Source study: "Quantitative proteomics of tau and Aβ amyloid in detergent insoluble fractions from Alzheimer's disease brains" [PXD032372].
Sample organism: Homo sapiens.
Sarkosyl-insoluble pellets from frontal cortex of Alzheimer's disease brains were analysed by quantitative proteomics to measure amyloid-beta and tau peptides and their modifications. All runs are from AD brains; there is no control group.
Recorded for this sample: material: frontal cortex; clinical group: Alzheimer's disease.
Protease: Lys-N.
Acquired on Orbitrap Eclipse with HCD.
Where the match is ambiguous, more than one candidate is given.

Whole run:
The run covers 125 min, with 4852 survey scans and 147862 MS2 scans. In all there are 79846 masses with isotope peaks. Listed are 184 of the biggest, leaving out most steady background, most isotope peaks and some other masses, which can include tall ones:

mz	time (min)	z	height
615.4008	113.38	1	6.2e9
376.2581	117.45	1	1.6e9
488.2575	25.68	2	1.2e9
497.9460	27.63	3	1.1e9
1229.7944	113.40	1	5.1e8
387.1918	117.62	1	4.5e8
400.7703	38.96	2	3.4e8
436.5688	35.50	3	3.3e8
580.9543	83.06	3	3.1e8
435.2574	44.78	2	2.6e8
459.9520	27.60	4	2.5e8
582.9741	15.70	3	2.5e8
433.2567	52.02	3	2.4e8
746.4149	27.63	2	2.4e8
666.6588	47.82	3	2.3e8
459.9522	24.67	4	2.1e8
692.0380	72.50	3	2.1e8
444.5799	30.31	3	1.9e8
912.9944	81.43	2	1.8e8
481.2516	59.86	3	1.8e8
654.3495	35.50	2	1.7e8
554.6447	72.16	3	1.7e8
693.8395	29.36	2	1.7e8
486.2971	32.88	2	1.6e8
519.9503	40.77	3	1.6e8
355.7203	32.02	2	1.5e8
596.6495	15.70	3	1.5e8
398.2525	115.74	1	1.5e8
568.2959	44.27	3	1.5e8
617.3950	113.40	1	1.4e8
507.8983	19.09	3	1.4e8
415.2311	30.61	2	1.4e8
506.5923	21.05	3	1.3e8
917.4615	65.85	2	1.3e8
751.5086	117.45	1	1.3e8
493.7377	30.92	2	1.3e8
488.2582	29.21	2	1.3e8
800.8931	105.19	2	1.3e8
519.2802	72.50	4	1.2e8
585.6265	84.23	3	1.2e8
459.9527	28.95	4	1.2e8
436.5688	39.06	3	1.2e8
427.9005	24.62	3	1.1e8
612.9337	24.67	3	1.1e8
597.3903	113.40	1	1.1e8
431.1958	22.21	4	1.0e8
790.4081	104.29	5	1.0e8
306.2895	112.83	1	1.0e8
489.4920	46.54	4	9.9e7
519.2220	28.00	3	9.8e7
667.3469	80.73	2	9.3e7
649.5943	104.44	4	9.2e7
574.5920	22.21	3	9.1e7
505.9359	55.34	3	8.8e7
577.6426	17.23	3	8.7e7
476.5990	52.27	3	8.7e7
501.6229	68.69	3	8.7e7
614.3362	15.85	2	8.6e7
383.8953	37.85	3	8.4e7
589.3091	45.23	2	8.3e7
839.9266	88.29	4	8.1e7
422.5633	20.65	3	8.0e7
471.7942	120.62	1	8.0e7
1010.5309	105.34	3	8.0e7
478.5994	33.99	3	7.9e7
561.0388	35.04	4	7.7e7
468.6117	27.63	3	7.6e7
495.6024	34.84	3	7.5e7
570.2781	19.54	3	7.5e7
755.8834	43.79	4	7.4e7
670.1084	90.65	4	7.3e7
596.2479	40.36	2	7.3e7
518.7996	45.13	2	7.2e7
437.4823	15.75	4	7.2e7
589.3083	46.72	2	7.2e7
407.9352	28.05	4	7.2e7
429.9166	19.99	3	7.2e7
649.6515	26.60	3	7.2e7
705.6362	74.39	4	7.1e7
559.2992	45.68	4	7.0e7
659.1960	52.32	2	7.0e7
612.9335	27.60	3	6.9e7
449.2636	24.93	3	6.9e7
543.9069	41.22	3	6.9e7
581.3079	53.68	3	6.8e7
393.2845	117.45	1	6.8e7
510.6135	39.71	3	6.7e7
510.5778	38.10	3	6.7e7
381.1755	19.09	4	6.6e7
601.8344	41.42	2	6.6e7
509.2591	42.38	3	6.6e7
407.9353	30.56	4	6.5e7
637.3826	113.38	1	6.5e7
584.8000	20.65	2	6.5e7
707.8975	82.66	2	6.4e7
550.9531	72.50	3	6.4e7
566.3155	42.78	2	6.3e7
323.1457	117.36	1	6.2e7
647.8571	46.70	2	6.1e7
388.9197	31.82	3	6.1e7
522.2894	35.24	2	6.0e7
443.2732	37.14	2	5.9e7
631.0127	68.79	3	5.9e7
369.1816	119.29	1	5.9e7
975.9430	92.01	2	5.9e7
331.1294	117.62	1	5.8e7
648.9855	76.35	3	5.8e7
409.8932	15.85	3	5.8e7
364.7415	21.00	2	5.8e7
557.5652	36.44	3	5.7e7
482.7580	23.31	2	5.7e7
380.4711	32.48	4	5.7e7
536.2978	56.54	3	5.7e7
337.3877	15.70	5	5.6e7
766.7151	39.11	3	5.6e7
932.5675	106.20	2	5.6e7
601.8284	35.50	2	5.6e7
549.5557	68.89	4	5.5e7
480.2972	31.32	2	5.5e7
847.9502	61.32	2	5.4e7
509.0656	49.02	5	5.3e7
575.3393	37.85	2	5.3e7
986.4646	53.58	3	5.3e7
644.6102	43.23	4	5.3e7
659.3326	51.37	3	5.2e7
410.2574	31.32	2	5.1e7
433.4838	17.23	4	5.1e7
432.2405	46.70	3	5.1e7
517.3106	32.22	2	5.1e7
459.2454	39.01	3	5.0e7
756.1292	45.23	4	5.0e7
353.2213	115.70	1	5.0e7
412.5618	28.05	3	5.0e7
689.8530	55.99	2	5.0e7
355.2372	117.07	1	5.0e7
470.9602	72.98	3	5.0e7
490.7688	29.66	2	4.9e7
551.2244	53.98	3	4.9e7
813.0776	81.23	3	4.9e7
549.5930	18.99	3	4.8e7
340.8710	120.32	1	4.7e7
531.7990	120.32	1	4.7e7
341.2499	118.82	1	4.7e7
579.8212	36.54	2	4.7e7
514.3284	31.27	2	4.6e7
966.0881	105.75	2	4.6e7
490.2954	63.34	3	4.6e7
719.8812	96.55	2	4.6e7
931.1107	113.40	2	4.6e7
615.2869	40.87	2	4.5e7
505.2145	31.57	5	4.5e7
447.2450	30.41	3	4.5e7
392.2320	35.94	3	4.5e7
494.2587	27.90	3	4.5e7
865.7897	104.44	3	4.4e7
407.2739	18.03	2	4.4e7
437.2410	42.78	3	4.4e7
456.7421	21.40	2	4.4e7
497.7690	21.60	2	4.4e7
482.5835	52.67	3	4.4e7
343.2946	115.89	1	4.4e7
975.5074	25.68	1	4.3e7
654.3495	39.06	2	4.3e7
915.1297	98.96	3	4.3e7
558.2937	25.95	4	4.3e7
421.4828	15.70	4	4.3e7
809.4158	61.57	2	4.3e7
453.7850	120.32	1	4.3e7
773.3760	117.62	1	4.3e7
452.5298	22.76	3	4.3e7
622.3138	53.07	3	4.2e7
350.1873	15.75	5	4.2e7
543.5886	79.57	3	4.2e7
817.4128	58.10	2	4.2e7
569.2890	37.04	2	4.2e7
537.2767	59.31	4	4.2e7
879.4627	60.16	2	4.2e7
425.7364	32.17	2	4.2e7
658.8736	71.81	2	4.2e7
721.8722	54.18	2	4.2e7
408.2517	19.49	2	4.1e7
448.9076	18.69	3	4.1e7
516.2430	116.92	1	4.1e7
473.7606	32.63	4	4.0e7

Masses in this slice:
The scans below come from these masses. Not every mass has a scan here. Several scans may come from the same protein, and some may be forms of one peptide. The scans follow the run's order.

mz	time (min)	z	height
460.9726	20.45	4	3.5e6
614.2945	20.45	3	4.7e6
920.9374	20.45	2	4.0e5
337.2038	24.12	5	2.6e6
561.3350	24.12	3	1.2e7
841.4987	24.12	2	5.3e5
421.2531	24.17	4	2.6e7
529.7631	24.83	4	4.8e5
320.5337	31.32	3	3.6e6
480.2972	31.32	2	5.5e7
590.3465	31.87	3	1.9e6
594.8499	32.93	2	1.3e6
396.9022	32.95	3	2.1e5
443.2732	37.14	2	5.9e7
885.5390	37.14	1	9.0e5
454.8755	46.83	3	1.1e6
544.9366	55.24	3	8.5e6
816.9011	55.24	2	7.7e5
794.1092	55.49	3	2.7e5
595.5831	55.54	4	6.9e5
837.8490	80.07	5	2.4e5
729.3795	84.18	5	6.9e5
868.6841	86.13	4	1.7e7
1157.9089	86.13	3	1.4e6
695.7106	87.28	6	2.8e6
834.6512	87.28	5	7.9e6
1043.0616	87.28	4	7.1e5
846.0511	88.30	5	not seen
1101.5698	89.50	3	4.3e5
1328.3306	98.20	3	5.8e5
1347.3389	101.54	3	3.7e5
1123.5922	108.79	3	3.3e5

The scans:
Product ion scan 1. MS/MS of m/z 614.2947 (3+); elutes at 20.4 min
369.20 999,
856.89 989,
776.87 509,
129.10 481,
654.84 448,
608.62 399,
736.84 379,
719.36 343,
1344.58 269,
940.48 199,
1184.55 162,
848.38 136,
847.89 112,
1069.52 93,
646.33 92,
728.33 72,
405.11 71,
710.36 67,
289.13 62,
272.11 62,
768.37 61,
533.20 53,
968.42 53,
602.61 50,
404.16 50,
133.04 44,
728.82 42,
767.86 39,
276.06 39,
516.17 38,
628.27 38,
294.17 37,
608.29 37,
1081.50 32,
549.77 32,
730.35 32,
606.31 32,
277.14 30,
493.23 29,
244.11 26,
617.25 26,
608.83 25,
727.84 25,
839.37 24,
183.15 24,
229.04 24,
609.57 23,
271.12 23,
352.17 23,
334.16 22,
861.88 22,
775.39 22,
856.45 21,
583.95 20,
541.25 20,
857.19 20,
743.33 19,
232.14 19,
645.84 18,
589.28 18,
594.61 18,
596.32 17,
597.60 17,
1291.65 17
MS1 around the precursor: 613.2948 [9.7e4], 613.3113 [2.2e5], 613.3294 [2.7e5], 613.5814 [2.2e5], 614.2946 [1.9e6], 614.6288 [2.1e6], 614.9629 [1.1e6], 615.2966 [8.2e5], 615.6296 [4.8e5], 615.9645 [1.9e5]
Fragment ions: 133.04 [C(cam) immonium] | 232.14 [y2+] | 271.12 [b2-H2O+] | 272.11 [b2-NH3+] | 276.06 [int(C[Carbamidomethyl]D)] | 289.13 [b2+] | 294.17 [int(HR)] | 352.17 [y3-NH3+] | 369.20 [y3+] | 404.16 [b3+] | 405.11 [int(C[Carbamidomethyl]DE)] | 493.23 [y9++] | 516.17 [b4-NH3+] | 533.20 [b4+] | 541.25 [y5+] | 549.77 [y10++] | 606.31 [y11++] | 608.29 [prec-H2O+++] | 608.62 [prec-NH3+++] | 628.27 [y6+] | 645.84 [y12-H2O++] | 646.33 [y12-NH3++] | 654.84 [y12++] | 710.36 [y13-H2O++] | 719.36 [y13++] | 727.84 [b13-H2O++] | 728.33 [b13-NH3++] | 736.84 [b13++] | 743.33 [b6+] | 767.86 [y14-H2O++] | 768.37 [y14-NH3++] | 776.87 [y14++] | 847.89 [y15-H2O++] | 848.38 [y15-NH3++] | 856.89 [y15++] | 968.42 [y9-NH3+] | 1081.50 [y10-NH3+] | 1291.65 [y12-NH3+]
Likeliest peptide: KC[Carbamidomethyl]DEPILSNRSGDHRG (99%)
From: Phosphatidylethanolamine-binding protein 1 (PEBP1, P30086)

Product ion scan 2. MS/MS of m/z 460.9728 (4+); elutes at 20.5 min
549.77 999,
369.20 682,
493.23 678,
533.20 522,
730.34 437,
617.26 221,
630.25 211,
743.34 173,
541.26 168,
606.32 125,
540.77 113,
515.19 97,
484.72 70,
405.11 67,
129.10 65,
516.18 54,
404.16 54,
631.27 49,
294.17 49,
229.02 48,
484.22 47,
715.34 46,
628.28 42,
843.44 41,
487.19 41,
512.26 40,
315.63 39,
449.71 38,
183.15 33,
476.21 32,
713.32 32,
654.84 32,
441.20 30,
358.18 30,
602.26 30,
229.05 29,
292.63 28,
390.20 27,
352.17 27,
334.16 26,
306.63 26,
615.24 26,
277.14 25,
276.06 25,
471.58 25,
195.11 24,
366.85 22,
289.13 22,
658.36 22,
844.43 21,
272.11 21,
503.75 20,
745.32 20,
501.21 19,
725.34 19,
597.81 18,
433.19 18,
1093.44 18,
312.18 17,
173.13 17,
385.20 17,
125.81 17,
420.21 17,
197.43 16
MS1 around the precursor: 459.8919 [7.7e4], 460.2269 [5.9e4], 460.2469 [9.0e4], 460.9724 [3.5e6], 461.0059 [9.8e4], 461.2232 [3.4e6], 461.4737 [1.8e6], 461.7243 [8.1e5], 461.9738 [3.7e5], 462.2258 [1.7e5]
The same neutral mass as scan 1, in a different charge state and at about the same time. The peaks in common include that scan's b4+, b6+, y3+, y6+, y9++, y10++, y11++ and y12++.
Fragment ions: 272.11 [b2-NH3+] | 276.06 [int(C[Carbamidomethyl]D)] | 289.13 [b2+] | 294.17 [int(HR)] | 306.63 [b5-H2O++] | 315.63 [b5++] | 352.17 [y3-NH3+] | 366.85 [y10+++] | 369.20 [y3+] | 404.16 [b3+] | 405.11 [int(C[Carbamidomethyl]DE)] | 441.20 [y8-NH3++] | 449.71 [y8++] | 484.22 [y4+] | 484.72 [y9-NH3++] | 493.23 [y9++] | 515.19 [b4-H2O+] | 533.20 [b4+] | 540.77 [y10-H2O++] | 541.26 [y10-NH3++] | 549.77 [y10++] | 606.32 [y11++] | 628.28 [y6+] | 630.25 [b5+] | 654.84 [y12++] | 715.34 [a6+] | 743.34 [b6+]
Likeliest peptide: KC[Carbamidomethyl]DEPILSNRSGDHRG (99%)
From: Phosphatidylethanolamine-binding protein 1 (PEBP1, P30086)

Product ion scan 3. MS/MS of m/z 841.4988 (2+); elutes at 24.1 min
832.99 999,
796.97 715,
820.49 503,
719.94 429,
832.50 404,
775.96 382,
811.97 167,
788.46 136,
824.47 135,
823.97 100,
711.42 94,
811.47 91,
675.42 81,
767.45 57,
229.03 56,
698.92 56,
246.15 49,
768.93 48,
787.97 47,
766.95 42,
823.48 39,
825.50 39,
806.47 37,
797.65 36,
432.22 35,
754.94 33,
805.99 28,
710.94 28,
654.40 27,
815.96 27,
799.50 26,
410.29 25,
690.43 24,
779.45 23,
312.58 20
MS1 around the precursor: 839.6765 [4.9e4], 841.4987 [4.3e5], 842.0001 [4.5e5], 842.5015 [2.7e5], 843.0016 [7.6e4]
Fragment ions: 246.15 [y2+] | 432.22 [y4+] | 654.40 [b11++] | 710.94 [y12-H2O++] | 711.42 [y12-NH3++] | 719.94 [y12++] | 768.93 [y13-NH3++] | 787.97 [b13-H2O++] | 788.46 [b13-NH3++] | 796.97 [b13++] | 825.50 [b7+] | 832.50 [prec-H2O++] | 832.99 [prec-NH3++]
Likeliest peptide: KDIQLARRIRGERA (90%)
From: Histone H3.3 (H3-3A, P84243) (or a close relative)

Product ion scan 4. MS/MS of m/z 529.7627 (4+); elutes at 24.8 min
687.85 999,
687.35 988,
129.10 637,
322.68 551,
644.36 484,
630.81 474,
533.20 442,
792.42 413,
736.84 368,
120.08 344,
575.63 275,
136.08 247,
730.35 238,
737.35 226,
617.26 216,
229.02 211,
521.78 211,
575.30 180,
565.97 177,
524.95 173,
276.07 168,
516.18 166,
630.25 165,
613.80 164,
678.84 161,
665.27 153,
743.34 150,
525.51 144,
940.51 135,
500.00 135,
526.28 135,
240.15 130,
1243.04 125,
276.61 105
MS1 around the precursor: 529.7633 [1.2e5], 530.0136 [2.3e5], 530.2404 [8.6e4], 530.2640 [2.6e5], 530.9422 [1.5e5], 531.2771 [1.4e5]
Against scan 1, the neutral mass is about 275.16 Da heavier. The peaks in common include that scan's b4+, b6+ and b13++. Moved by the same mass, divided by the ion's charge: that scan's y3+ to 644.36 (y5+ here), y9++ to 630.81 (y11++ here), y10++ to 687.35 (y12++ here), y12++ to 792.42 (y14++ here).
Fragment ions: 120.08 [F immonium] | 276.07 [int(C[Carbamidomethyl]D)] | 322.68 [y5++] | 516.18 [b4-NH3+] | 525.51 [prec-NH3++++] | 533.20 [b4+] | 630.25 [b5+] | 630.81 [y11++] | 644.36 [y5+] | 678.84 [y12-NH3++] | 687.35 [y12++] | 687.85 [y12++ isotope] | 736.84 [b13++] | 743.34 [b6+] | 792.42 [y14++]
Likeliest peptide: KC[Carbamidomethyl]DEPILSNRSGDHRGKF (90%)
From: Phosphatidylethanolamine-binding protein 1 (PEBP1, P30086)

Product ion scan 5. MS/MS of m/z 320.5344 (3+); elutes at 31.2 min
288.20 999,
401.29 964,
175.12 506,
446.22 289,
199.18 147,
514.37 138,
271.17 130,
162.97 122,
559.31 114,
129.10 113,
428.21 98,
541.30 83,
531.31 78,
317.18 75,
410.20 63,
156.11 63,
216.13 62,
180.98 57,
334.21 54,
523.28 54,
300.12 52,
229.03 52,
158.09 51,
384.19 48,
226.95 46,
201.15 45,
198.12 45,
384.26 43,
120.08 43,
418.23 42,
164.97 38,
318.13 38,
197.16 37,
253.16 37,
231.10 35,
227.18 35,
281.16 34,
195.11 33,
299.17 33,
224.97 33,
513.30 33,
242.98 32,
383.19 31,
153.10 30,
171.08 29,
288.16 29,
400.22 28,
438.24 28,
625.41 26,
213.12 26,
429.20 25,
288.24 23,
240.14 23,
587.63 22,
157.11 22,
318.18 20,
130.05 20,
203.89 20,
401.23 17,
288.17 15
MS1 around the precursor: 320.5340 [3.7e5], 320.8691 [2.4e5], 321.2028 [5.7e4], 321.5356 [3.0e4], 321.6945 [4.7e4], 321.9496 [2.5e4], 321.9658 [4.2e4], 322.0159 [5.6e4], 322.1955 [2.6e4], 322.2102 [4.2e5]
Fragment ions: 157.11 [y1-H2O+] | 158.09 [y1-NH3+] | 175.12 [y1+] | 198.12 [b2-H2O+] | 199.18 [int(LL-CO)] | 201.15 [y3++] | 216.13 [b2+] | 227.18 [int(LL)] | 271.17 [y2-NH3+] | 288.20 [y2+] | 299.17 [b3-H2O+] | 300.12 [int(STE-H2O)] | 317.18 [b3+] | 318.13 [int(STE)] | 384.26 [y3-NH3+] | 401.29 [y3+] | 418.23 [a4+] | 428.21 [b4-H2O+] | 446.22 [b4+] | 514.37 [y4+] | 531.31 [a5+] | 541.30 [b5-H2O+] | 559.31 [b5+] | 625.41 [y5-H2O+]
Likeliest peptide: KSTELLIR (99%)
From: Histone H3.3 (H3-3A, P84243) (or a close relative)

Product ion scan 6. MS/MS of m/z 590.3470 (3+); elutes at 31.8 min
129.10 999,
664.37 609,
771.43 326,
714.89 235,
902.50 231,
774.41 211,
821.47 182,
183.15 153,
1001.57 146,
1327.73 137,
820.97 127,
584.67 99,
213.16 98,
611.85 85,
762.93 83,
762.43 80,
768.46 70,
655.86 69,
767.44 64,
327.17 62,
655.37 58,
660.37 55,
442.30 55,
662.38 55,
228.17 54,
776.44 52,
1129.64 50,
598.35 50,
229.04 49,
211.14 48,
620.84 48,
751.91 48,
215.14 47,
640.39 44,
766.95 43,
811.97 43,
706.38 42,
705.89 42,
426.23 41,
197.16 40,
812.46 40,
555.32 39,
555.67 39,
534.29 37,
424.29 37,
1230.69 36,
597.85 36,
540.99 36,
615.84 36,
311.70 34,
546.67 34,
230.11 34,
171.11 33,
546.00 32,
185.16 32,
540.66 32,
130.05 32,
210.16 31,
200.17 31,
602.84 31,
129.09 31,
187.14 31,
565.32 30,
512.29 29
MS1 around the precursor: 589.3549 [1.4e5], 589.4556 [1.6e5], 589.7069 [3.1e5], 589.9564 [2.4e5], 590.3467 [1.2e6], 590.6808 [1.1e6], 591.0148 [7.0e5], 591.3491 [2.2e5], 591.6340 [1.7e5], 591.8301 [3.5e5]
Fragment ions: 185.16 [int(VL-CO)] | 187.14 [int(LT-CO)] | 200.17 [a2+] | 210.16 [b2-H2O+] | 211.14 [b2-NH3+] | 213.16 [int(VL)] | 215.14 [int(LT)] | 228.17 [b2+] | 230.11 [int(TQ)] | 311.70 [b6-H2O++] | 327.17 [int(PTQ)] | 424.29 [b4-H2O+] | 426.23 [int(PTQV)] | 442.30 [b4+] | 565.32 [y10++] | 584.67 [prec-NH3+++] | 615.84 [y11++] | 655.37 [y12-H2O++] | 655.86 [y12-NH3++] | 660.37 [y6+] | 664.37 [y12++] | 705.89 [y13-H2O++] | 706.38 [y13-NH3++] | 714.89 [y13++] | 762.43 [y14-H2O++] | 762.93 [y14-NH3++] | 766.95 [b14-H2O++] | 767.44 [b14-NH3++] | 768.46 [b7+] | 771.43 [y14++] | 774.41 [y7+] | 811.97 [y15-H2O++] | 812.46 [y15-NH3++] | 820.97 [y15++] | 821.47 [y15++ isotope] | 902.50 [y8+] | 1001.57 [y9+] | 1129.64 [y10+] | 1230.69 [y11+] | 1327.73 [y12+]
Likeliest peptide: KVLTPTQVKNRPTSIS (99%)
From: Phosphatidylethanolamine-binding protein 1 (PEBP1, P30086)

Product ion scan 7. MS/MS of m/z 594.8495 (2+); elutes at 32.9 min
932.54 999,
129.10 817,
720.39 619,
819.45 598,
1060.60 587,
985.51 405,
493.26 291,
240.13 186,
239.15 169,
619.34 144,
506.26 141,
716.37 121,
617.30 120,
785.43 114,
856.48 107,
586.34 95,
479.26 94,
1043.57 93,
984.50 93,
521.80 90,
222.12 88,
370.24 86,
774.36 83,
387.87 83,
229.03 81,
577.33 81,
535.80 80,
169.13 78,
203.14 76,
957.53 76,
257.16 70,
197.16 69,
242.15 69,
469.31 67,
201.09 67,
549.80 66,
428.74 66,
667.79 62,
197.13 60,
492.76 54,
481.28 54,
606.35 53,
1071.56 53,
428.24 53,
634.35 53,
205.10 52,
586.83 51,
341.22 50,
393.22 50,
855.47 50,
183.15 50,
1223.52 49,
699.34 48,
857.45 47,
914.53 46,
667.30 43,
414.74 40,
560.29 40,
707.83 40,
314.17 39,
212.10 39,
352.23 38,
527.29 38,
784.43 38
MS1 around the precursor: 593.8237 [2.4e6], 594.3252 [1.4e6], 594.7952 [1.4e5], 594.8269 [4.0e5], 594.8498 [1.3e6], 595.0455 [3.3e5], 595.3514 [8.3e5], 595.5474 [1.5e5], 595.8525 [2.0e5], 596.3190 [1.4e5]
Fragment ions: 239.15 [b2-H2O+] | 240.13 [b2-NH3+] | 242.15 [int(QL)] | 257.16 [b2+] | 341.22 [int(QLV)] | 352.23 [b3-H2O+] | 370.24 [b3+] | 469.31 [b4+] | 506.26 [y4+] | 521.80 [y9-H2O++] | 586.34 [prec-NH3++] | 619.34 [y5+] | 720.39 [y6+] | 819.45 [y7+] | 914.53 [y8-H2O+] | 932.54 [y8+] | 1043.57 [y9-NH3+] | 1060.60 [y9+]
Likeliest peptide: KQLVTITTRE (99%)
From: ARF GTPase-activating protein GIT1 (GIT1, Q9Y2X7)

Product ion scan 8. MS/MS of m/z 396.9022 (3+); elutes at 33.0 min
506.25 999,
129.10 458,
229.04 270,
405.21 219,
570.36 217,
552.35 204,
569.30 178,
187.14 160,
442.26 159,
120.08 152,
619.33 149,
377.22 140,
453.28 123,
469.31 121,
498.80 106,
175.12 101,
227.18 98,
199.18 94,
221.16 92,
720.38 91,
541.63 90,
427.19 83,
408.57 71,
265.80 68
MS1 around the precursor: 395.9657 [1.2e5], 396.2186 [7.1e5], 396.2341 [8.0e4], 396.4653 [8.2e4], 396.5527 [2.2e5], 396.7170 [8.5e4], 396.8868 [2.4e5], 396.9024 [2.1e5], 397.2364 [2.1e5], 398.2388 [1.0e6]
Same neutral mass as scan 7, at another charge and at about the same time. Recurring here: that scan's b4+, y4+, y5+ and y6+.
Fragment ions: 120.08 [b2-H2O++] | 405.21 [y3+] | 442.26 [int(QLVT)] | 469.31 [b4+] | 506.25 [y4+] | 552.35 [b5-H2O+] | 570.36 [b5+] | 619.33 [y5+] | 720.38 [y6+]
Likeliest peptide: KQLVTITTRE (90%)
From: ARF GTPase-activating protein GIT1 (GIT1, Q9Y2X7)

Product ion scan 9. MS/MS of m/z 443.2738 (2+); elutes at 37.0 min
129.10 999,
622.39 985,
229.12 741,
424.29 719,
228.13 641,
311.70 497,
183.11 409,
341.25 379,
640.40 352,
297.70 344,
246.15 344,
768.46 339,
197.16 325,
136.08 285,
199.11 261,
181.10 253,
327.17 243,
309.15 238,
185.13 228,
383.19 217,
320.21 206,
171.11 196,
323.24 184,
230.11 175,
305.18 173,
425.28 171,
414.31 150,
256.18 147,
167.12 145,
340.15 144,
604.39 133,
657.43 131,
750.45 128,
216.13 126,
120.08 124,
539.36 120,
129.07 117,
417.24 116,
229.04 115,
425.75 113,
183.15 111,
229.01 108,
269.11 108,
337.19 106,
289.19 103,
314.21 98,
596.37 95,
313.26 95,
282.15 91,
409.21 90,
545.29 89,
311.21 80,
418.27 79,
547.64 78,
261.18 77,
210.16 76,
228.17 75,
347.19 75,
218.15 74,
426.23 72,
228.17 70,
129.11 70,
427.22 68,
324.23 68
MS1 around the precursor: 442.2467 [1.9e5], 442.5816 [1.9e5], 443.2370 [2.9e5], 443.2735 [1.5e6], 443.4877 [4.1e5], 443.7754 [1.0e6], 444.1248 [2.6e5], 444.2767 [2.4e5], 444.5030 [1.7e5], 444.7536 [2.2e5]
Compared with scan 6, the neutral mass is about 883.49 Da lighter. The peaks in common include that scan's b2+ and b7+. Moved by the same mass: that scan's y10+ to 246.15 (y2+ here), y11+ to 347.19 (y3+ here).
Fragment ions: 171.11 [int(TP-CO)] | 181.10 [int(TP-H2O)] | 199.11 [int(TP)] | 210.16 [b2-H2O+] | 228.13 [y2-H2O+] | 228.17 [b2+] | 229.12 [y2-NH3+] | 230.11 [int(TQ)] | 246.15 [y2+] | 261.18 [b5-H2O++] | 309.15 [int(PTQ-H2O)] | 311.70 [b6-H2O++] | 313.26 [a3+] | 314.21 [int(VLT)] | 323.24 [b3-H2O+] | 324.23 [b3-NH3+] | 327.17 [int(PTQ)] | 341.25 [b3+] | 347.19 [y3+] | 424.29 [b4-H2O+] | 425.28 [b4-NH3+] | 426.23 [y4-H2O+] | 427.22 [y4-NH3+] | 539.36 [b5+] | 545.29 [y5+] | 622.39 [b6-H2O+] | 640.40 [b6+] | 750.45 [b7-H2O+] | 768.46 [b7+]
Likeliest peptide: KVLTPTQV (99%)
From: Phosphatidylethanolamine-binding protein 1 (PEBP1, P30086)

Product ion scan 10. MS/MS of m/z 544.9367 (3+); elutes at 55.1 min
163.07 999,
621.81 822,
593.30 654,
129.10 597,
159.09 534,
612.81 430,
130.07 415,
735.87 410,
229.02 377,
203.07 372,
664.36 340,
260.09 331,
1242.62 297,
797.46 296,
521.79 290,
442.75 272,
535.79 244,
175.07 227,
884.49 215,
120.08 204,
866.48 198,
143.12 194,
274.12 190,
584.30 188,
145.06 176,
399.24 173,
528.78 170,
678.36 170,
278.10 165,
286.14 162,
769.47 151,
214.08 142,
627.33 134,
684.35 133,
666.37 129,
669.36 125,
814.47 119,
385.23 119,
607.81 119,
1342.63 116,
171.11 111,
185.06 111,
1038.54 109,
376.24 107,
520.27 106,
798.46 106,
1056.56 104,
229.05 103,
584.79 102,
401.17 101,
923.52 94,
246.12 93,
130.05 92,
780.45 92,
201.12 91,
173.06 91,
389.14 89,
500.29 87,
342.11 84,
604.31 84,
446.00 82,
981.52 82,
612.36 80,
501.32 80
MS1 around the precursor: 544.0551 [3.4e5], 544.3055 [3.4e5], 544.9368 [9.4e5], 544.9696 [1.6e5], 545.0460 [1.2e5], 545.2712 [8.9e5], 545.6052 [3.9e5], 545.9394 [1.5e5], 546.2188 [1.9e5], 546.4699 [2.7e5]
Fragment ions: 143.12 [int(GL-CO)] | 145.06 [y2-H2O+] | 159.09 [W immonium] | 163.07 [y2+] | 171.11 [int(GL)] | 173.06 [int(DG)] | 175.07 [int(DS-CO)] | 185.06 [int(DS-H2O)] | 201.12 [int(SI)] | 203.07 [int(DS)] | 246.12 [int(SW-CO)] | 260.09 [y3-H2O+] | 274.12 [int(SW)] | 278.10 [y3+] | 286.14 [int(PTS)] | 389.14 [int(SWD)] | 399.24 [b3+] | 401.17 [int(DGLD)] | 442.75 [b8++] | 535.79 [b9++] | 584.30 [b10-H2O++] | 584.79 [b10-NH3++] | 593.30 [b10++] | 612.81 [b11-H2O++] | 621.81 [b11++] | 666.37 [b6-H2O+] | 669.36 [b12-H2O++] | 678.36 [b12++] | 735.87 [b13++] | 769.47 [a7+] | 797.46 [b7+] | 866.48 [b8-H2O+] | 884.49 [b8+] | 1242.62 [b11+]
Likeliest peptide: KNRPTSISWDGLDSG (99%)
From: Phosphatidylethanolamine-binding protein 1 (PEBP1, P30086)

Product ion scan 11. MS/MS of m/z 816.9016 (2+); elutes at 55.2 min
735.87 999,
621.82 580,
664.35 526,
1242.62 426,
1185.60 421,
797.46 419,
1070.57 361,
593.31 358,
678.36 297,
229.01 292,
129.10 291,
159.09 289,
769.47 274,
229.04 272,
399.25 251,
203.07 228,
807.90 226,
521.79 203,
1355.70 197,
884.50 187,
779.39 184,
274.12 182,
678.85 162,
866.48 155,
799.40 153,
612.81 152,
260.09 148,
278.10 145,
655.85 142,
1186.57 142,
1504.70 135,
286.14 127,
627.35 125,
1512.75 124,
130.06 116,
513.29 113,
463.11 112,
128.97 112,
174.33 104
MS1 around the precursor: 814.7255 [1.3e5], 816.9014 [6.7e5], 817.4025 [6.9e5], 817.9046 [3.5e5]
The same neutral mass as scan 10, at another charge and at about the same time. The peaks in common include that scan's b7+, b8+, b10++, b11+, b11++, b12++, b13++ and y3+.
Fragment ions: 159.09 [W immonium] | 203.07 [int(DS)] | 260.09 [y3-H2O+] | 274.12 [int(SW)] | 278.10 [y3+] | 286.14 [int(PTS)] | 399.25 [b3+] | 593.31 [b10++] | 612.81 [b11-H2O++] | 621.82 [b11++] | 678.36 [b12++] | 735.87 [b13++] | 769.47 [a7+] | 779.39 [b14++] | 797.46 [b7+] | 807.90 [prec-H2O++] | 866.48 [b8-H2O+] | 884.50 [b8+] | 1070.57 [b9+] | 1185.60 [b10+] | 1242.62 [b11+] | 1355.70 [b12+] | 1504.70 [y14+]
Likeliest peptide: KNRPTSISWDGLDSG (99%)
From: Phosphatidylethanolamine-binding protein 1 (PEBP1, P30086)

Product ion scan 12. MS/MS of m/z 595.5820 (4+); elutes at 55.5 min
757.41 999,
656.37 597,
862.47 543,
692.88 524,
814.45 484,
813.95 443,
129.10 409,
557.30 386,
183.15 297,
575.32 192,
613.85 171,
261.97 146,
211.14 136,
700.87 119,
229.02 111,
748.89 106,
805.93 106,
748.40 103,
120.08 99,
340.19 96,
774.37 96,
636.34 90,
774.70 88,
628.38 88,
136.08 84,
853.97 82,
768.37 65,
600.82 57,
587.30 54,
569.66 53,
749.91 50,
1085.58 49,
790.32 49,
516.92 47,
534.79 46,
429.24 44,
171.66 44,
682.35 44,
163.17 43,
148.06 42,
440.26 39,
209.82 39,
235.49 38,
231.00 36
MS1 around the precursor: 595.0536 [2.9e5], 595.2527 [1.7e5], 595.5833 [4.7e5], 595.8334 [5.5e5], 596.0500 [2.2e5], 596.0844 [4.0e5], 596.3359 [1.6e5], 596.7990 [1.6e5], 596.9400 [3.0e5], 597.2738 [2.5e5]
Fragment ions: 183.15 [int(PL-CO)] | 211.14 [int(PL)] | 429.24 [b5+] | 557.30 [b7+] | 575.32 [y15+++] | 613.85 [y10++] | 628.38 [a8+] | 656.37 [b8+] | 692.88 [y12++] | 748.40 [y13-H2O++] | 748.89 [y13-NH3++] | 757.41 [y13++] | 813.95 [y14++] | 814.45 [y14++ isotope] | 853.97 [y15-NH3++] | 862.47 [y15++]
Likeliest peptide: KAASAAGVPLEASGEQVRLQRQI (90%)
From: Centrosomal protein of 170 kDa protein B (CEP170B, Q9Y4F5)

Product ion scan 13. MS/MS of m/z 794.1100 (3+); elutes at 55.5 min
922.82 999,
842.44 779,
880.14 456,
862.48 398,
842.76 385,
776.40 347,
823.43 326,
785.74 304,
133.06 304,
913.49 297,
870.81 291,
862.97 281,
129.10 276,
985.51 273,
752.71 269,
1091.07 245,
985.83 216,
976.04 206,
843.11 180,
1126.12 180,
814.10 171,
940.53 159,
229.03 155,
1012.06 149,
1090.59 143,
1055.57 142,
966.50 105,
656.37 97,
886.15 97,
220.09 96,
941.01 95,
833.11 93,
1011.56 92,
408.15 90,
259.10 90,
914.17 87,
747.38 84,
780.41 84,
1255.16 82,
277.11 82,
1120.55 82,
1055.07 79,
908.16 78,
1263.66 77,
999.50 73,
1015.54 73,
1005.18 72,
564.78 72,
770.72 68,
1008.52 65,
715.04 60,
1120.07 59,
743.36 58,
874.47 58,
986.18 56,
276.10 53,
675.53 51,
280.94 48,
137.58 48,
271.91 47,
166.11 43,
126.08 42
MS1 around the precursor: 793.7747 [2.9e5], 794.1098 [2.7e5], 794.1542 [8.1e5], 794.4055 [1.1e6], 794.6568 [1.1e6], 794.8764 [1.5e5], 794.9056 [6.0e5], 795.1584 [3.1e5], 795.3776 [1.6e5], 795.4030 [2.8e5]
Fragment ions: 656.37 [b8+] | 862.48 [y15++] | 940.53 [y17++] | 976.04 [y18++] | 1011.56 [y19++] | 1012.06 [y19++ isotope] | 1055.07 [y20++] | 1055.57 [y20++ isotope] | 1090.59 [y21++] | 1126.12 [y22++]
Likeliest peptide: KAASAAGVPLEASGEQVRLQRQI selected as M+1 (90%)
From: Centrosomal protein of 170 kDa protein B (CEP170B, Q9Y4F5)

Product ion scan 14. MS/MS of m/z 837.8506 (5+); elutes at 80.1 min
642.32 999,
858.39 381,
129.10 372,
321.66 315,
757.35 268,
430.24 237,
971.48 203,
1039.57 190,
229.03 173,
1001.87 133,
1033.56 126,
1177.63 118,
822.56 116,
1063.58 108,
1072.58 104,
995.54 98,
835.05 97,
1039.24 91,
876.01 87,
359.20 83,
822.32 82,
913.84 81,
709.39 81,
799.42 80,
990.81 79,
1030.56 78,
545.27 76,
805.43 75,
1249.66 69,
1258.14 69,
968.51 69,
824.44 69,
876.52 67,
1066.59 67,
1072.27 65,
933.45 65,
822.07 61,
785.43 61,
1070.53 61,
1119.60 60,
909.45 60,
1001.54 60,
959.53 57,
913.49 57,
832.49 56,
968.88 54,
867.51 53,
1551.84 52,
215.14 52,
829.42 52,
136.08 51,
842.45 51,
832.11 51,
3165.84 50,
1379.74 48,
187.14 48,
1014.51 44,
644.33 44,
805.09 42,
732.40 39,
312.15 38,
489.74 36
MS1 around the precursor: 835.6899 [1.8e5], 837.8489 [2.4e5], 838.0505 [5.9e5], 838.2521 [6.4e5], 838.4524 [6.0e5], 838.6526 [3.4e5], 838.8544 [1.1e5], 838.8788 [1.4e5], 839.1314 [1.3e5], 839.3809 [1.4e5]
Fragment ions: 136.08 [Y immonium] | 187.14 [int(LT-CO)] | 215.14 [int(LT)] | 321.66 [y6++] | 359.20 [y3+] | 430.24 [y4+] | 545.27 [y5+] | 642.32 [y6+] | 757.35 [y7+] | 832.49 [b15++] | 858.39 [y8+] | 867.51 [b8+] | 876.01 [b16++] | 913.49 [b25+++] | 971.48 [y9+] | 1001.54 [b27+++] | 1001.87 [b27+++ isotope] | 1039.24 [b28+++] | 1039.57 [b28+++ isotope] | 1070.53 [y10+] | 1072.27 [b29+++] | 1119.60 [b20++]
Likeliest peptide: KVLTPTQVKNRPTSISW[Oxidation]DGLDSGKLYTLVLTDPDAPSR (35%) or other (65%)
From: Phosphatidylethanolamine-binding protein 1 (PEBP1, P30086), if the peptide is right

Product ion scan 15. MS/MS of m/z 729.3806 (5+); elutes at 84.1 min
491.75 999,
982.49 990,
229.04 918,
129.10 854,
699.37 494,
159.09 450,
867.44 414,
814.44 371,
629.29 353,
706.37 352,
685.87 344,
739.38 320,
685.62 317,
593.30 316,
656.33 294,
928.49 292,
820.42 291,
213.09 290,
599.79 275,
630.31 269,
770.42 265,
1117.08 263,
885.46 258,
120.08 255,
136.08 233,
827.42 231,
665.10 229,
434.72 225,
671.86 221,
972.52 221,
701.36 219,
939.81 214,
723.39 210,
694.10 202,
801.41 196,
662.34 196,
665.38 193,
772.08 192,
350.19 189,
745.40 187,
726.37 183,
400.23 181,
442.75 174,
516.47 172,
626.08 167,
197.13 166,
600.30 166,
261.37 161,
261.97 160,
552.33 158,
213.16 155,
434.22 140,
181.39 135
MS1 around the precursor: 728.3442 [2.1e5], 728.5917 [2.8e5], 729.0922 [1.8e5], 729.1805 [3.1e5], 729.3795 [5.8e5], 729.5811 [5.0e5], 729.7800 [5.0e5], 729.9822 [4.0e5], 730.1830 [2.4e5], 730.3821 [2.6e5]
Fragment ions: 136.08 [Y immonium] | 159.09 [W immonium] | 213.09 [y2-H2O+] | 213.16 [int(LV)] | 350.19 [y6++] | 434.22 [y8-H2O++] | 434.72 [y8-NH3++] | 442.75 [b8++] | 491.75 [y9++] | 593.30 [b10++] | 599.79 [y11++] | 656.33 [y12++] | 699.37 [y6+] | 770.42 [y7+] | 867.44 [y8-H2O+] | 885.46 [y8+] | 928.49 [b17++] | 982.49 [y9+] | 1117.08 [b20++]
Likeliest peptide: KNRPTSISWDGLDSGKLYTLVLTDPDAPSRKDP (90%)
From: Phosphatidylethanolamine-binding protein 1 (PEBP1, P30086)

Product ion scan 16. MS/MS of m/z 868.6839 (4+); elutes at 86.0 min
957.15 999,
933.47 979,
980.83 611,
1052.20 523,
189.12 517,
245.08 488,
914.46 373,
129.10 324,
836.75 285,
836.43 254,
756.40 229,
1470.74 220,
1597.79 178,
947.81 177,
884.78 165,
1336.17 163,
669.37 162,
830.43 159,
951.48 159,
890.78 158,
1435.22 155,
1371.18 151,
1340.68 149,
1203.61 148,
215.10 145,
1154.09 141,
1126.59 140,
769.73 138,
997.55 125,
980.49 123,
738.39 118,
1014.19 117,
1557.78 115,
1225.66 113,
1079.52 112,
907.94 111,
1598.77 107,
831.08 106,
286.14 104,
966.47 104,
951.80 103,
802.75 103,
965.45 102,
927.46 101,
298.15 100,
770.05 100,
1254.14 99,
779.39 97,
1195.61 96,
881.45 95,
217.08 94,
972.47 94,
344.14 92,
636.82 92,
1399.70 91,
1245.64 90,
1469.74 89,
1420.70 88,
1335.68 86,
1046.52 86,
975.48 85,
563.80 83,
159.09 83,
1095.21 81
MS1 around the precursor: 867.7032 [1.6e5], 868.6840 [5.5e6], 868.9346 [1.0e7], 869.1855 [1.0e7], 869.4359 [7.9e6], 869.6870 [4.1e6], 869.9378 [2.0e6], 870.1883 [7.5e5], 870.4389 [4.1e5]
Fragment ions: 159.09 [W immonium] | 189.12 [y2+] | 215.10 [int(VD)] | 217.08 [int(DE-CO)] | 245.08 [int(DE)] | 286.14 [int(AVD)] | 298.15 [b2-NH3+] | 344.14 [int(EVD)] | 563.80 [b10++] | 669.37 [b6+] | 738.39 [b7-H2O+] | 756.40 [b7+] | 769.73 [b20+++] | 802.75 [b21+++] | 836.43 [b22+++] | 890.78 [b23+++] | 914.46 [b24+++] | 933.47 [b25+++] | 957.15 [b26+++] | 965.45 [y10+] | 980.49 [b17++] | 980.83 [b27+++] | 997.55 [b9+] | 1052.20 [b29+++] | 1095.21 [b30+++] | 1126.59 [b10+] | 1154.09 [b20++] | 1203.61 [b21++] | 1225.66 [b11+] | 1245.64 [b22-NH3++] | 1254.14 [b22++] | 1335.68 [b23++] | 1336.17 [b23++ isotope] | 1340.68 [b12+] | 1371.18 [b24++] | 1399.70 [b25++] | 1435.22 [b26++] | 1469.74 [b13+] | 1470.74 [b27++] | 1597.79 [b14+]
Likeliest peptide: KWSGPLSLQEVDEQPQHPLHVTYAGAAVDELG (99%)
From: Phosphatidylethanolamine-binding protein 1 (PEBP1, P30086)

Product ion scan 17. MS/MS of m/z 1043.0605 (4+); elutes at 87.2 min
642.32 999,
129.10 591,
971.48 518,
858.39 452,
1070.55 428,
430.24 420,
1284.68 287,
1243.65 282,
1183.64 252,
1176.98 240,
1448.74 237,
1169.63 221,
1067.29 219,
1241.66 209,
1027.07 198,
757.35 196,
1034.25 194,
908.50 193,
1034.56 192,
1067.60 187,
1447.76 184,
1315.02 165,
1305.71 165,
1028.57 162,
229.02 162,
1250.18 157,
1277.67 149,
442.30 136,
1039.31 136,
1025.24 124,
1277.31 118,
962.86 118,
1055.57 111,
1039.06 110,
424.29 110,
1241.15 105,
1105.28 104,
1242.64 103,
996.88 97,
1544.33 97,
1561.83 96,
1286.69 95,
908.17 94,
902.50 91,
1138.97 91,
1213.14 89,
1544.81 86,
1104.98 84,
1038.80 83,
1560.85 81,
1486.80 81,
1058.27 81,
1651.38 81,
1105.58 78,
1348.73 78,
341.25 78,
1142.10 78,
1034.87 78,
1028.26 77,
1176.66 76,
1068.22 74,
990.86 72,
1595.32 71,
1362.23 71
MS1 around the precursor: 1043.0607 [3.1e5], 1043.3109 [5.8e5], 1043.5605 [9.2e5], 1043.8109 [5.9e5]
Fragment ions: 341.25 [b3+] | 424.29 [b4-H2O+] | 430.24 [y4+] | 442.30 [b4+] | 642.32 [y6+] | 757.35 [y7+] | 858.39 [y8+] | 908.17 [b25+++] | 908.50 [b25+++ isotope] | 971.48 [y9+] | 1038.80 [prec-NH3++++] | 1039.06 [prec-NH3++++ isotope] | 1039.31 [prec-NH3++++ 2nd isotope] | 1070.55 [y10+] | 1176.66 [b32+++] | 1183.64 [y11+] | 1241.15 [b23++] | 1241.66 [b23++ isotope] | 1284.68 [y12+] | 1447.76 [y13+] | 1560.85 [y14+]
Likeliest peptide: KVLTPTQVKNRPTSISWDGLDSGKLYTLVLTDPDAPSR (90%)
From: Phosphatidylethanolamine-binding protein 1 (PEBP1, P30086)

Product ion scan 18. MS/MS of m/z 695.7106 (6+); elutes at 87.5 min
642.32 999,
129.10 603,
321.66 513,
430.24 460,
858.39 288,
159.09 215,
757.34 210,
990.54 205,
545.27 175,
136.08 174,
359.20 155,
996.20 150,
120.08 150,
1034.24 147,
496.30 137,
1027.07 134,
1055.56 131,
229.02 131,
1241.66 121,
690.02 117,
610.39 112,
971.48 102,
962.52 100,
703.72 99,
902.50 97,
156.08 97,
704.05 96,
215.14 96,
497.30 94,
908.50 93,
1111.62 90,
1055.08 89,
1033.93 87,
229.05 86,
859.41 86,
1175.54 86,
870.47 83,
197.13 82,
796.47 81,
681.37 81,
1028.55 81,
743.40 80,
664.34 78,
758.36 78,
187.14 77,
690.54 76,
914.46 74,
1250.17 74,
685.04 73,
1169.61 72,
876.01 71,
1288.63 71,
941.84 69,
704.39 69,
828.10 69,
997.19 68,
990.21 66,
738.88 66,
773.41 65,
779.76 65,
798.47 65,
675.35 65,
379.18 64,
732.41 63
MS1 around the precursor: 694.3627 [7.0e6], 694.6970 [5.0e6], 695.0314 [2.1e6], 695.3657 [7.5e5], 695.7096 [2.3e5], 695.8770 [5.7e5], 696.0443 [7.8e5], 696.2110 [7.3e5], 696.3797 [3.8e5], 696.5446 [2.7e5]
The same neutral mass as scan 17, in a different charge state and at about the same time. The peaks in common include scan 17's y4+, y6+, y7+, y8+ and y9+.
Fragment ions: 136.08 [Y immonium] | 159.09 [W immonium] | 187.14 [int(LT-CO)] | 197.13 [int(LT-H2O)] | 215.14 [int(LT)] | 321.66 [y6++] | 359.20 [y3+] | 379.18 [y7++] | 430.24 [y4+] | 496.30 [int(KNRP)] | 545.27 [y5+] | 642.32 [y6+] | 703.72 [b19+++] | 757.34 [y7+] | 779.76 [b21+++] | 858.39 [y8+] | 870.47 [b24+++] | 876.01 [b16++] | 962.52 [b26+++] | 971.48 [y9+] | 996.20 [b27+++] | 1055.08 [b19++] | 1111.62 [b20++]
Likeliest peptide: KVLTPTQVKNRPTSISWDGLDSGKLYTLVLTDPDAPSR (90%)
From: Phosphatidylethanolamine-binding protein 1 (PEBP1, P30086)

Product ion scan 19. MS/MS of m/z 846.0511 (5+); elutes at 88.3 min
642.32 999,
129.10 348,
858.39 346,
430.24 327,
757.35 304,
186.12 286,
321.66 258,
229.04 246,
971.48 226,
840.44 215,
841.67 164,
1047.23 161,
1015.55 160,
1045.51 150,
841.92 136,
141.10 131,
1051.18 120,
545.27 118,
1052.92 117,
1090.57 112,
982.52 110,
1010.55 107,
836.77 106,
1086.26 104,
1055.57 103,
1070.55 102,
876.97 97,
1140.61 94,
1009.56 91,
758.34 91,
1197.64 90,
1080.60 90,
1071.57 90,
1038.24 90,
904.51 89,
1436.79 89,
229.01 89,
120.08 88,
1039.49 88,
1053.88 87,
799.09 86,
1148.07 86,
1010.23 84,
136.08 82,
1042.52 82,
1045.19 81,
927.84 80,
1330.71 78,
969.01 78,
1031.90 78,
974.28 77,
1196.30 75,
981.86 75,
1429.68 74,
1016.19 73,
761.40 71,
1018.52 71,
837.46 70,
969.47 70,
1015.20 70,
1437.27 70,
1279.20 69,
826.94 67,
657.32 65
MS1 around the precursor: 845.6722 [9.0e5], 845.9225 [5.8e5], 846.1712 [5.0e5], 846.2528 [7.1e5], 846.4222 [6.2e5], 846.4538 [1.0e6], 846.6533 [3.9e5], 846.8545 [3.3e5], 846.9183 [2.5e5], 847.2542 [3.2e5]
Fragment ions: none made
Likeliest peptide: unknown

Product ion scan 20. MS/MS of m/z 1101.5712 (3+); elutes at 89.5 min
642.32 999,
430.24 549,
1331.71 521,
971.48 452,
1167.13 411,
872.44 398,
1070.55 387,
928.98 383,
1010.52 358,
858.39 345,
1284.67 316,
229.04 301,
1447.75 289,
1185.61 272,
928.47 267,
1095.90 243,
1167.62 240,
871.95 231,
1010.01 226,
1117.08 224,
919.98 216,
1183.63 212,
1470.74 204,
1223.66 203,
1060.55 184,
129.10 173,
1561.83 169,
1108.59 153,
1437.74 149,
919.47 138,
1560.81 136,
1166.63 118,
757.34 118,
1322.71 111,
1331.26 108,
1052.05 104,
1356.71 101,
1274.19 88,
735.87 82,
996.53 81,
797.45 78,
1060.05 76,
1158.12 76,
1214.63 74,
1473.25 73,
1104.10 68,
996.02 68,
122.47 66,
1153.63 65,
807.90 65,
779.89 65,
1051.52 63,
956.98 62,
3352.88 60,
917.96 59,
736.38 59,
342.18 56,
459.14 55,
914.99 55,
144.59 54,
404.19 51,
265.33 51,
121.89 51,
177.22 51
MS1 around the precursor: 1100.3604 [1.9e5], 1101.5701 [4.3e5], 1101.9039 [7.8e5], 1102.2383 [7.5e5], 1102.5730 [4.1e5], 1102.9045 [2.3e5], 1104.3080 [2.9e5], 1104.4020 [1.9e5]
Relative to scan 15, this peptide measures about 340.17 Da lighter. Recurring here: that scan's b17++ and b20++. Shifted by that mass: that scan's y7+ to 430.24 (y4+ here), y9+ to 642.32 (y6+ here).
Fragment ions: 342.18 [y3-NH3+] | 430.24 [y4+] | 642.32 [y6+] | 735.87 [b13++] | 757.34 [y7+] | 797.45 [b7+] | 807.90 [b15++] | 858.39 [y8+] | 871.95 [b16++] | 919.47 [b17-H2O++] | 919.98 [b17-NH3++] | 928.47 [b17++] | 971.48 [y9+] | 1010.01 [b18++] | 1010.52 [b18++ isotope] | 1051.52 [b19-H2O++] | 1052.05 [b19-NH3++] | 1060.55 [b19++] | 1070.55 [y10+] | 1095.90 [prec-NH3+++] | 1108.59 [b20-NH3++] | 1117.08 [b20++] | 1158.12 [b21-NH3++] | 1166.63 [b21++] | 1183.63 [y11+] | 1185.61 [b10+] | 1214.63 [b22-NH3++] | 1284.67 [y12+] | 1322.71 [b24-NH3++] | 1447.75 [y13+] | 1470.74 [b13+] | 1560.81 [y14+]
Likeliest peptide: KNRPTSISWDGLDSGKLYTLVLTDPDAPSR (90%)
From: Phosphatidylethanolamine-binding protein 1 (PEBP1, P30086)

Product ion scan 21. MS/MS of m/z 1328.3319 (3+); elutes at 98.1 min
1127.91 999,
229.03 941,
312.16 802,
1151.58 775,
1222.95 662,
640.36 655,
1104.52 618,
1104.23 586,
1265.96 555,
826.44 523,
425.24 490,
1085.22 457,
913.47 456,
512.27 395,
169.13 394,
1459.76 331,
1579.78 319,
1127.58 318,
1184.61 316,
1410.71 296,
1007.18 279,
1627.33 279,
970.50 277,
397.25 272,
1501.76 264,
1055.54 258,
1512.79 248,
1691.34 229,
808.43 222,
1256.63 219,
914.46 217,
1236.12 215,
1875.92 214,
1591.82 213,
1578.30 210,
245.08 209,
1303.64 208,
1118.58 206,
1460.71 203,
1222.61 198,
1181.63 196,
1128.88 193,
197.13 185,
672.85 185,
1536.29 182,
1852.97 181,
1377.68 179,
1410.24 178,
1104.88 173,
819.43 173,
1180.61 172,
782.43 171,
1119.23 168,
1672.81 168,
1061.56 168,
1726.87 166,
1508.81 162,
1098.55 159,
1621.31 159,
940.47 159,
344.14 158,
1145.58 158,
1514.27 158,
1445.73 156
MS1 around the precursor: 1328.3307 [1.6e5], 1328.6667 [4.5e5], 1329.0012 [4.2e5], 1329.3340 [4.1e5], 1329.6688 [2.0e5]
Against scan 16, the neutral mass is about 511.27 Da heavier. Moved by the same mass, divided by the ion's charge: that scan's b6+ to 1180.61 (b11+ here), b9+ to 1508.81 (b14+ here), b10++ to 819.43 (b15++ here), b17++ to 1236.12 (b22++ here).
Fragment ions: 169.13 [a2+] | 197.13 [b2+] | 312.16 [b3+] | 344.14 [int(EVD)] | 397.25 [a4+] | 425.24 [b4+] | 512.27 [b5+] | 640.36 [b6+] | 808.43 [b7-H2O+] | 819.43 [b15++] | 826.44 [b7+] | 913.47 [b8+] | 970.50 [b9+] | 1180.61 [b11+] | 1236.12 [b22++] | 1508.81 [b14+] | 1512.79 [y15+]
Likeliest peptide: PVDLSKWSGPLSLQEVDEQPQHPLHVTYAGAAVDELG (90%)
From: Phosphatidylethanolamine-binding protein 1 (PEBP1, P30086)

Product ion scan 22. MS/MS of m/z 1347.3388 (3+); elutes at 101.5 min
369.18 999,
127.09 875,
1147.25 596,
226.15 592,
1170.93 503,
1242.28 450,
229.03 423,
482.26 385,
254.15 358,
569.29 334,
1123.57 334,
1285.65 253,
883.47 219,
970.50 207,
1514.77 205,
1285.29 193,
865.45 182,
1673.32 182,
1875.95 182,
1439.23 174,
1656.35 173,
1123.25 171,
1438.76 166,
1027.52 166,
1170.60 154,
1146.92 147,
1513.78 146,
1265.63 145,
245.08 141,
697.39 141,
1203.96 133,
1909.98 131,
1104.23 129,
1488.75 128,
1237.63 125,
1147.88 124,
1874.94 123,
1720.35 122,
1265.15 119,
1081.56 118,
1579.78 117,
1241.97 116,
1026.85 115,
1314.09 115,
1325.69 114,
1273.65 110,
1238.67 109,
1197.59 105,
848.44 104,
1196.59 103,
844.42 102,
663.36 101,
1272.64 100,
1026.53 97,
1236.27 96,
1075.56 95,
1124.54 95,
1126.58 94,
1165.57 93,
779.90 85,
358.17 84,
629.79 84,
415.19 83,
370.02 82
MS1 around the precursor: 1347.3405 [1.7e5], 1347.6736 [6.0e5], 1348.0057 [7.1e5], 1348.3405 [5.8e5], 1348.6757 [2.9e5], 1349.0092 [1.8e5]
Fragment ions: 127.09 [a1+] | 226.15 [a2+] | 254.15 [b2+] | 369.18 [b3+] | 415.19 [y4-H2O+] | 482.26 [b4+] | 569.29 [b5+] | 697.39 [b6+] | 865.45 [b7-H2O+] | 883.47 [b7+] | 970.50 [b8+] | 1027.52 [b9+] | 1165.57 [y12+] | 1874.94 [y18+] | 1875.95 [y18+ isotope]
Likeliest peptide: [Carbamidomethyl]-PVDLSKWSGPLSLQEVDEQPQHPLHVTYAGAAVDELG (40%) or other (60%)
From: Phosphatidylethanolamine-binding protein 1 (PEBP1, P30086), if the peptide is right

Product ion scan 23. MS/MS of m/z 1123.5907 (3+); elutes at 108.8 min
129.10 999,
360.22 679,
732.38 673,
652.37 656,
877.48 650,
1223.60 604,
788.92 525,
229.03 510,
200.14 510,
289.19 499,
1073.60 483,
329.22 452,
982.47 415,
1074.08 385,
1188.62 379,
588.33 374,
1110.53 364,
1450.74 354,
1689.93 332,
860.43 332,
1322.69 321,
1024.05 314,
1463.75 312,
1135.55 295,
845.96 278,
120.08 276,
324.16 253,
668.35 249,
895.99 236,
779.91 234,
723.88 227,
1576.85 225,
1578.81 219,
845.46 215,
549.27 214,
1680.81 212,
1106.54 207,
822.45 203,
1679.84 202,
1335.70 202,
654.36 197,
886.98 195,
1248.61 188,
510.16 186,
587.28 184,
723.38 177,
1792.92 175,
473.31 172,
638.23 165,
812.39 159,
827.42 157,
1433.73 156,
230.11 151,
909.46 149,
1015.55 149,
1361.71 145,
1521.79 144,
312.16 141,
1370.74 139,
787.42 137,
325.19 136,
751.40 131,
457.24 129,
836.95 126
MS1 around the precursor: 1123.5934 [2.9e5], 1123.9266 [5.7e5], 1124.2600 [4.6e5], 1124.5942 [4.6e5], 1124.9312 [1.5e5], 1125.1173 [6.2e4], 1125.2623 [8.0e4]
Fragment ions: 120.08 [F immonium] | 200.14 [int(AK)] | 230.11 [int(TQ)] | 289.19 [y3+] | 312.16 [int(PVD)] | 324.16 [int(PPE)] | 329.22 [b3+] | 360.22 [y4+] | 473.31 [y5+] | 510.16 [int(C[Carbamidomethyl]AYD)] | 549.27 [int(PPEPGA)] | 587.28 [int(PVDFQ)] | 588.33 [y6+] | 652.37 [b6+] | 668.35 [b13++] | 723.38 [b14-H2O++] | 723.88 [b14-NH3++] | 732.38 [b14++] | 751.40 [y7+] | 779.91 [b15-H2O++] | 788.92 [b15++] | 822.45 [y8+] | 836.95 [b16-NH3++] | 845.46 [b16++] | 845.96 [b16++ isotope] | 877.48 [b9+] | 886.98 [b17-H2O++] | 895.99 [b17++] | 982.47 [y9+] | 1015.55 [b19-NH3++] | 1024.05 [b19++] | 1073.60 [b11+] | 1110.53 [y10+] | 1188.62 [b12+] | 1223.60 [y11+] | 1322.69 [y12+] | 1335.70 [b13+] | 1433.73 [y13-NH3+] | 1450.74 [y13+] | 1463.75 [b14+] | 1576.85 [b15+] | 1578.81 [y14+] | 1679.84 [y15+] | 1689.93 [b16+] | 1792.92 [y16+]
Likeliest peptide: KTVPPEPGAPVDFQLLTQQVIQC[Carbamidomethyl]AYDIAKAA (99%)
From: ARF GTPase-activating protein GIT1 (GIT1, Q9Y2X7)

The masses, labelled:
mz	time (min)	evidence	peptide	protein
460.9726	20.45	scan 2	KC[Carbamidomethyl]DEPILSNRSGDHRG	PEBP1
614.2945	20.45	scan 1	KC[Carbamidomethyl]DEPILSNRSGDHRG	PEBP1
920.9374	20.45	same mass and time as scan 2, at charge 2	KC[Carbamidomethyl]DEPILSNRSGDHRG	PEBP1
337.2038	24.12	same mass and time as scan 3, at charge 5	KDIQLARRIRGERA	H3-3A (or a close relative)
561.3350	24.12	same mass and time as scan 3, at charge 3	KDIQLARRIRGERA	H3-3A (or a close relative)
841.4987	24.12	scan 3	KDIQLARRIRGERA	H3-3A (or a close relative)
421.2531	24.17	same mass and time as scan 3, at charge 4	KDIQLARRIRGERA	H3-3A (or a close relative)
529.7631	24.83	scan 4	KC[Carbamidomethyl]DEPILSNRSGDHRGKF	PEBP1
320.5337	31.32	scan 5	KSTELLIR	H3-3A (or a close relative)
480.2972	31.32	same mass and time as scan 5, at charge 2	KSTELLIR	H3-3A (or a close relative)
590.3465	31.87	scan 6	KVLTPTQVKNRPTSIS	PEBP1
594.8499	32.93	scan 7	KQLVTITTRE	GIT1
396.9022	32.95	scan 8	KQLVTITTRE	GIT1
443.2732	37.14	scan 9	KVLTPTQV	PEBP1
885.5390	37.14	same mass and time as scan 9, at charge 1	KVLTPTQV	PEBP1
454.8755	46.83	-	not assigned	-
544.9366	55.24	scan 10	KNRPTSISWDGLDSG	PEBP1
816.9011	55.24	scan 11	KNRPTSISWDGLDSG	PEBP1
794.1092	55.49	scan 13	KAASAAGVPLEASGEQVRLQRQI selected as M+1	CEP170B
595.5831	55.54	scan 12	KAASAAGVPLEASGEQVRLQRQI	CEP170B
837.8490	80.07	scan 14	KVLTPTQVKNRPTSISW[Oxidation]DGLDSGKLYTLVLTDPDAPSR (only a guess)	PEBP1, if the peptide is right
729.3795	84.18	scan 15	KNRPTSISWDGLDSGKLYTLVLTDPDAPSRKDP	PEBP1
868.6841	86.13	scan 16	KWSGPLSLQEVDEQPQHPLHVTYAGAAVDELG	PEBP1
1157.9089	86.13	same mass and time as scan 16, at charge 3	KWSGPLSLQEVDEQPQHPLHVTYAGAAVDELG	PEBP1
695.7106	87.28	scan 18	KVLTPTQVKNRPTSISWDGLDSGKLYTLVLTDPDAPSR	PEBP1
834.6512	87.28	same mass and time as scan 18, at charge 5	KVLTPTQVKNRPTSISWDGLDSGKLYTLVLTDPDAPSR	PEBP1
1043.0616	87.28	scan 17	KVLTPTQVKNRPTSISWDGLDSGKLYTLVLTDPDAPSR	PEBP1
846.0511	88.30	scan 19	not assigned	-
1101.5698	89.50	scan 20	KNRPTSISWDGLDSGKLYTLVLTDPDAPSR	PEBP1
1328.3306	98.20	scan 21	PVDLSKWSGPLSLQEVDEQPQHPLHVTYAGAAVDELG	PEBP1
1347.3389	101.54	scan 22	[Carbamidomethyl]-PVDLSKWSGPLSLQEVDEQPQHPLHVTYAGAAVDELG (only a guess)	PEBP1, if the peptide is right
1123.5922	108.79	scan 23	KTVPPEPGAPVDFQLLTQQVIQC[Carbamidomethyl]AYDIAKAA	GIT1

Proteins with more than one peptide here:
- Scans 1, 2, 4, 6, 9, 10, 11, 15, 16, 17, 18, 20 and 21: 10 peptides of Phosphatidylethanolamine-binding protein 1 (PEBP1, P30086). These scans cover residues 2-79 and 132-149 of its 187 residues. Scans 14 and 22 may belong here too.
- Scans 3 and 5: 2 peptides of Histone H3.3 (H3-3A, P84243). These scans cover residues 57-64 and 123-136 of its 136 residues. Each could also come from a close relative.
- Scans 7, 8 and 23: 2 peptides of ARF GTPase-activating protein GIT1 (GIT1, Q9Y2X7). These scans cover residues 718-758 of its 761 residues.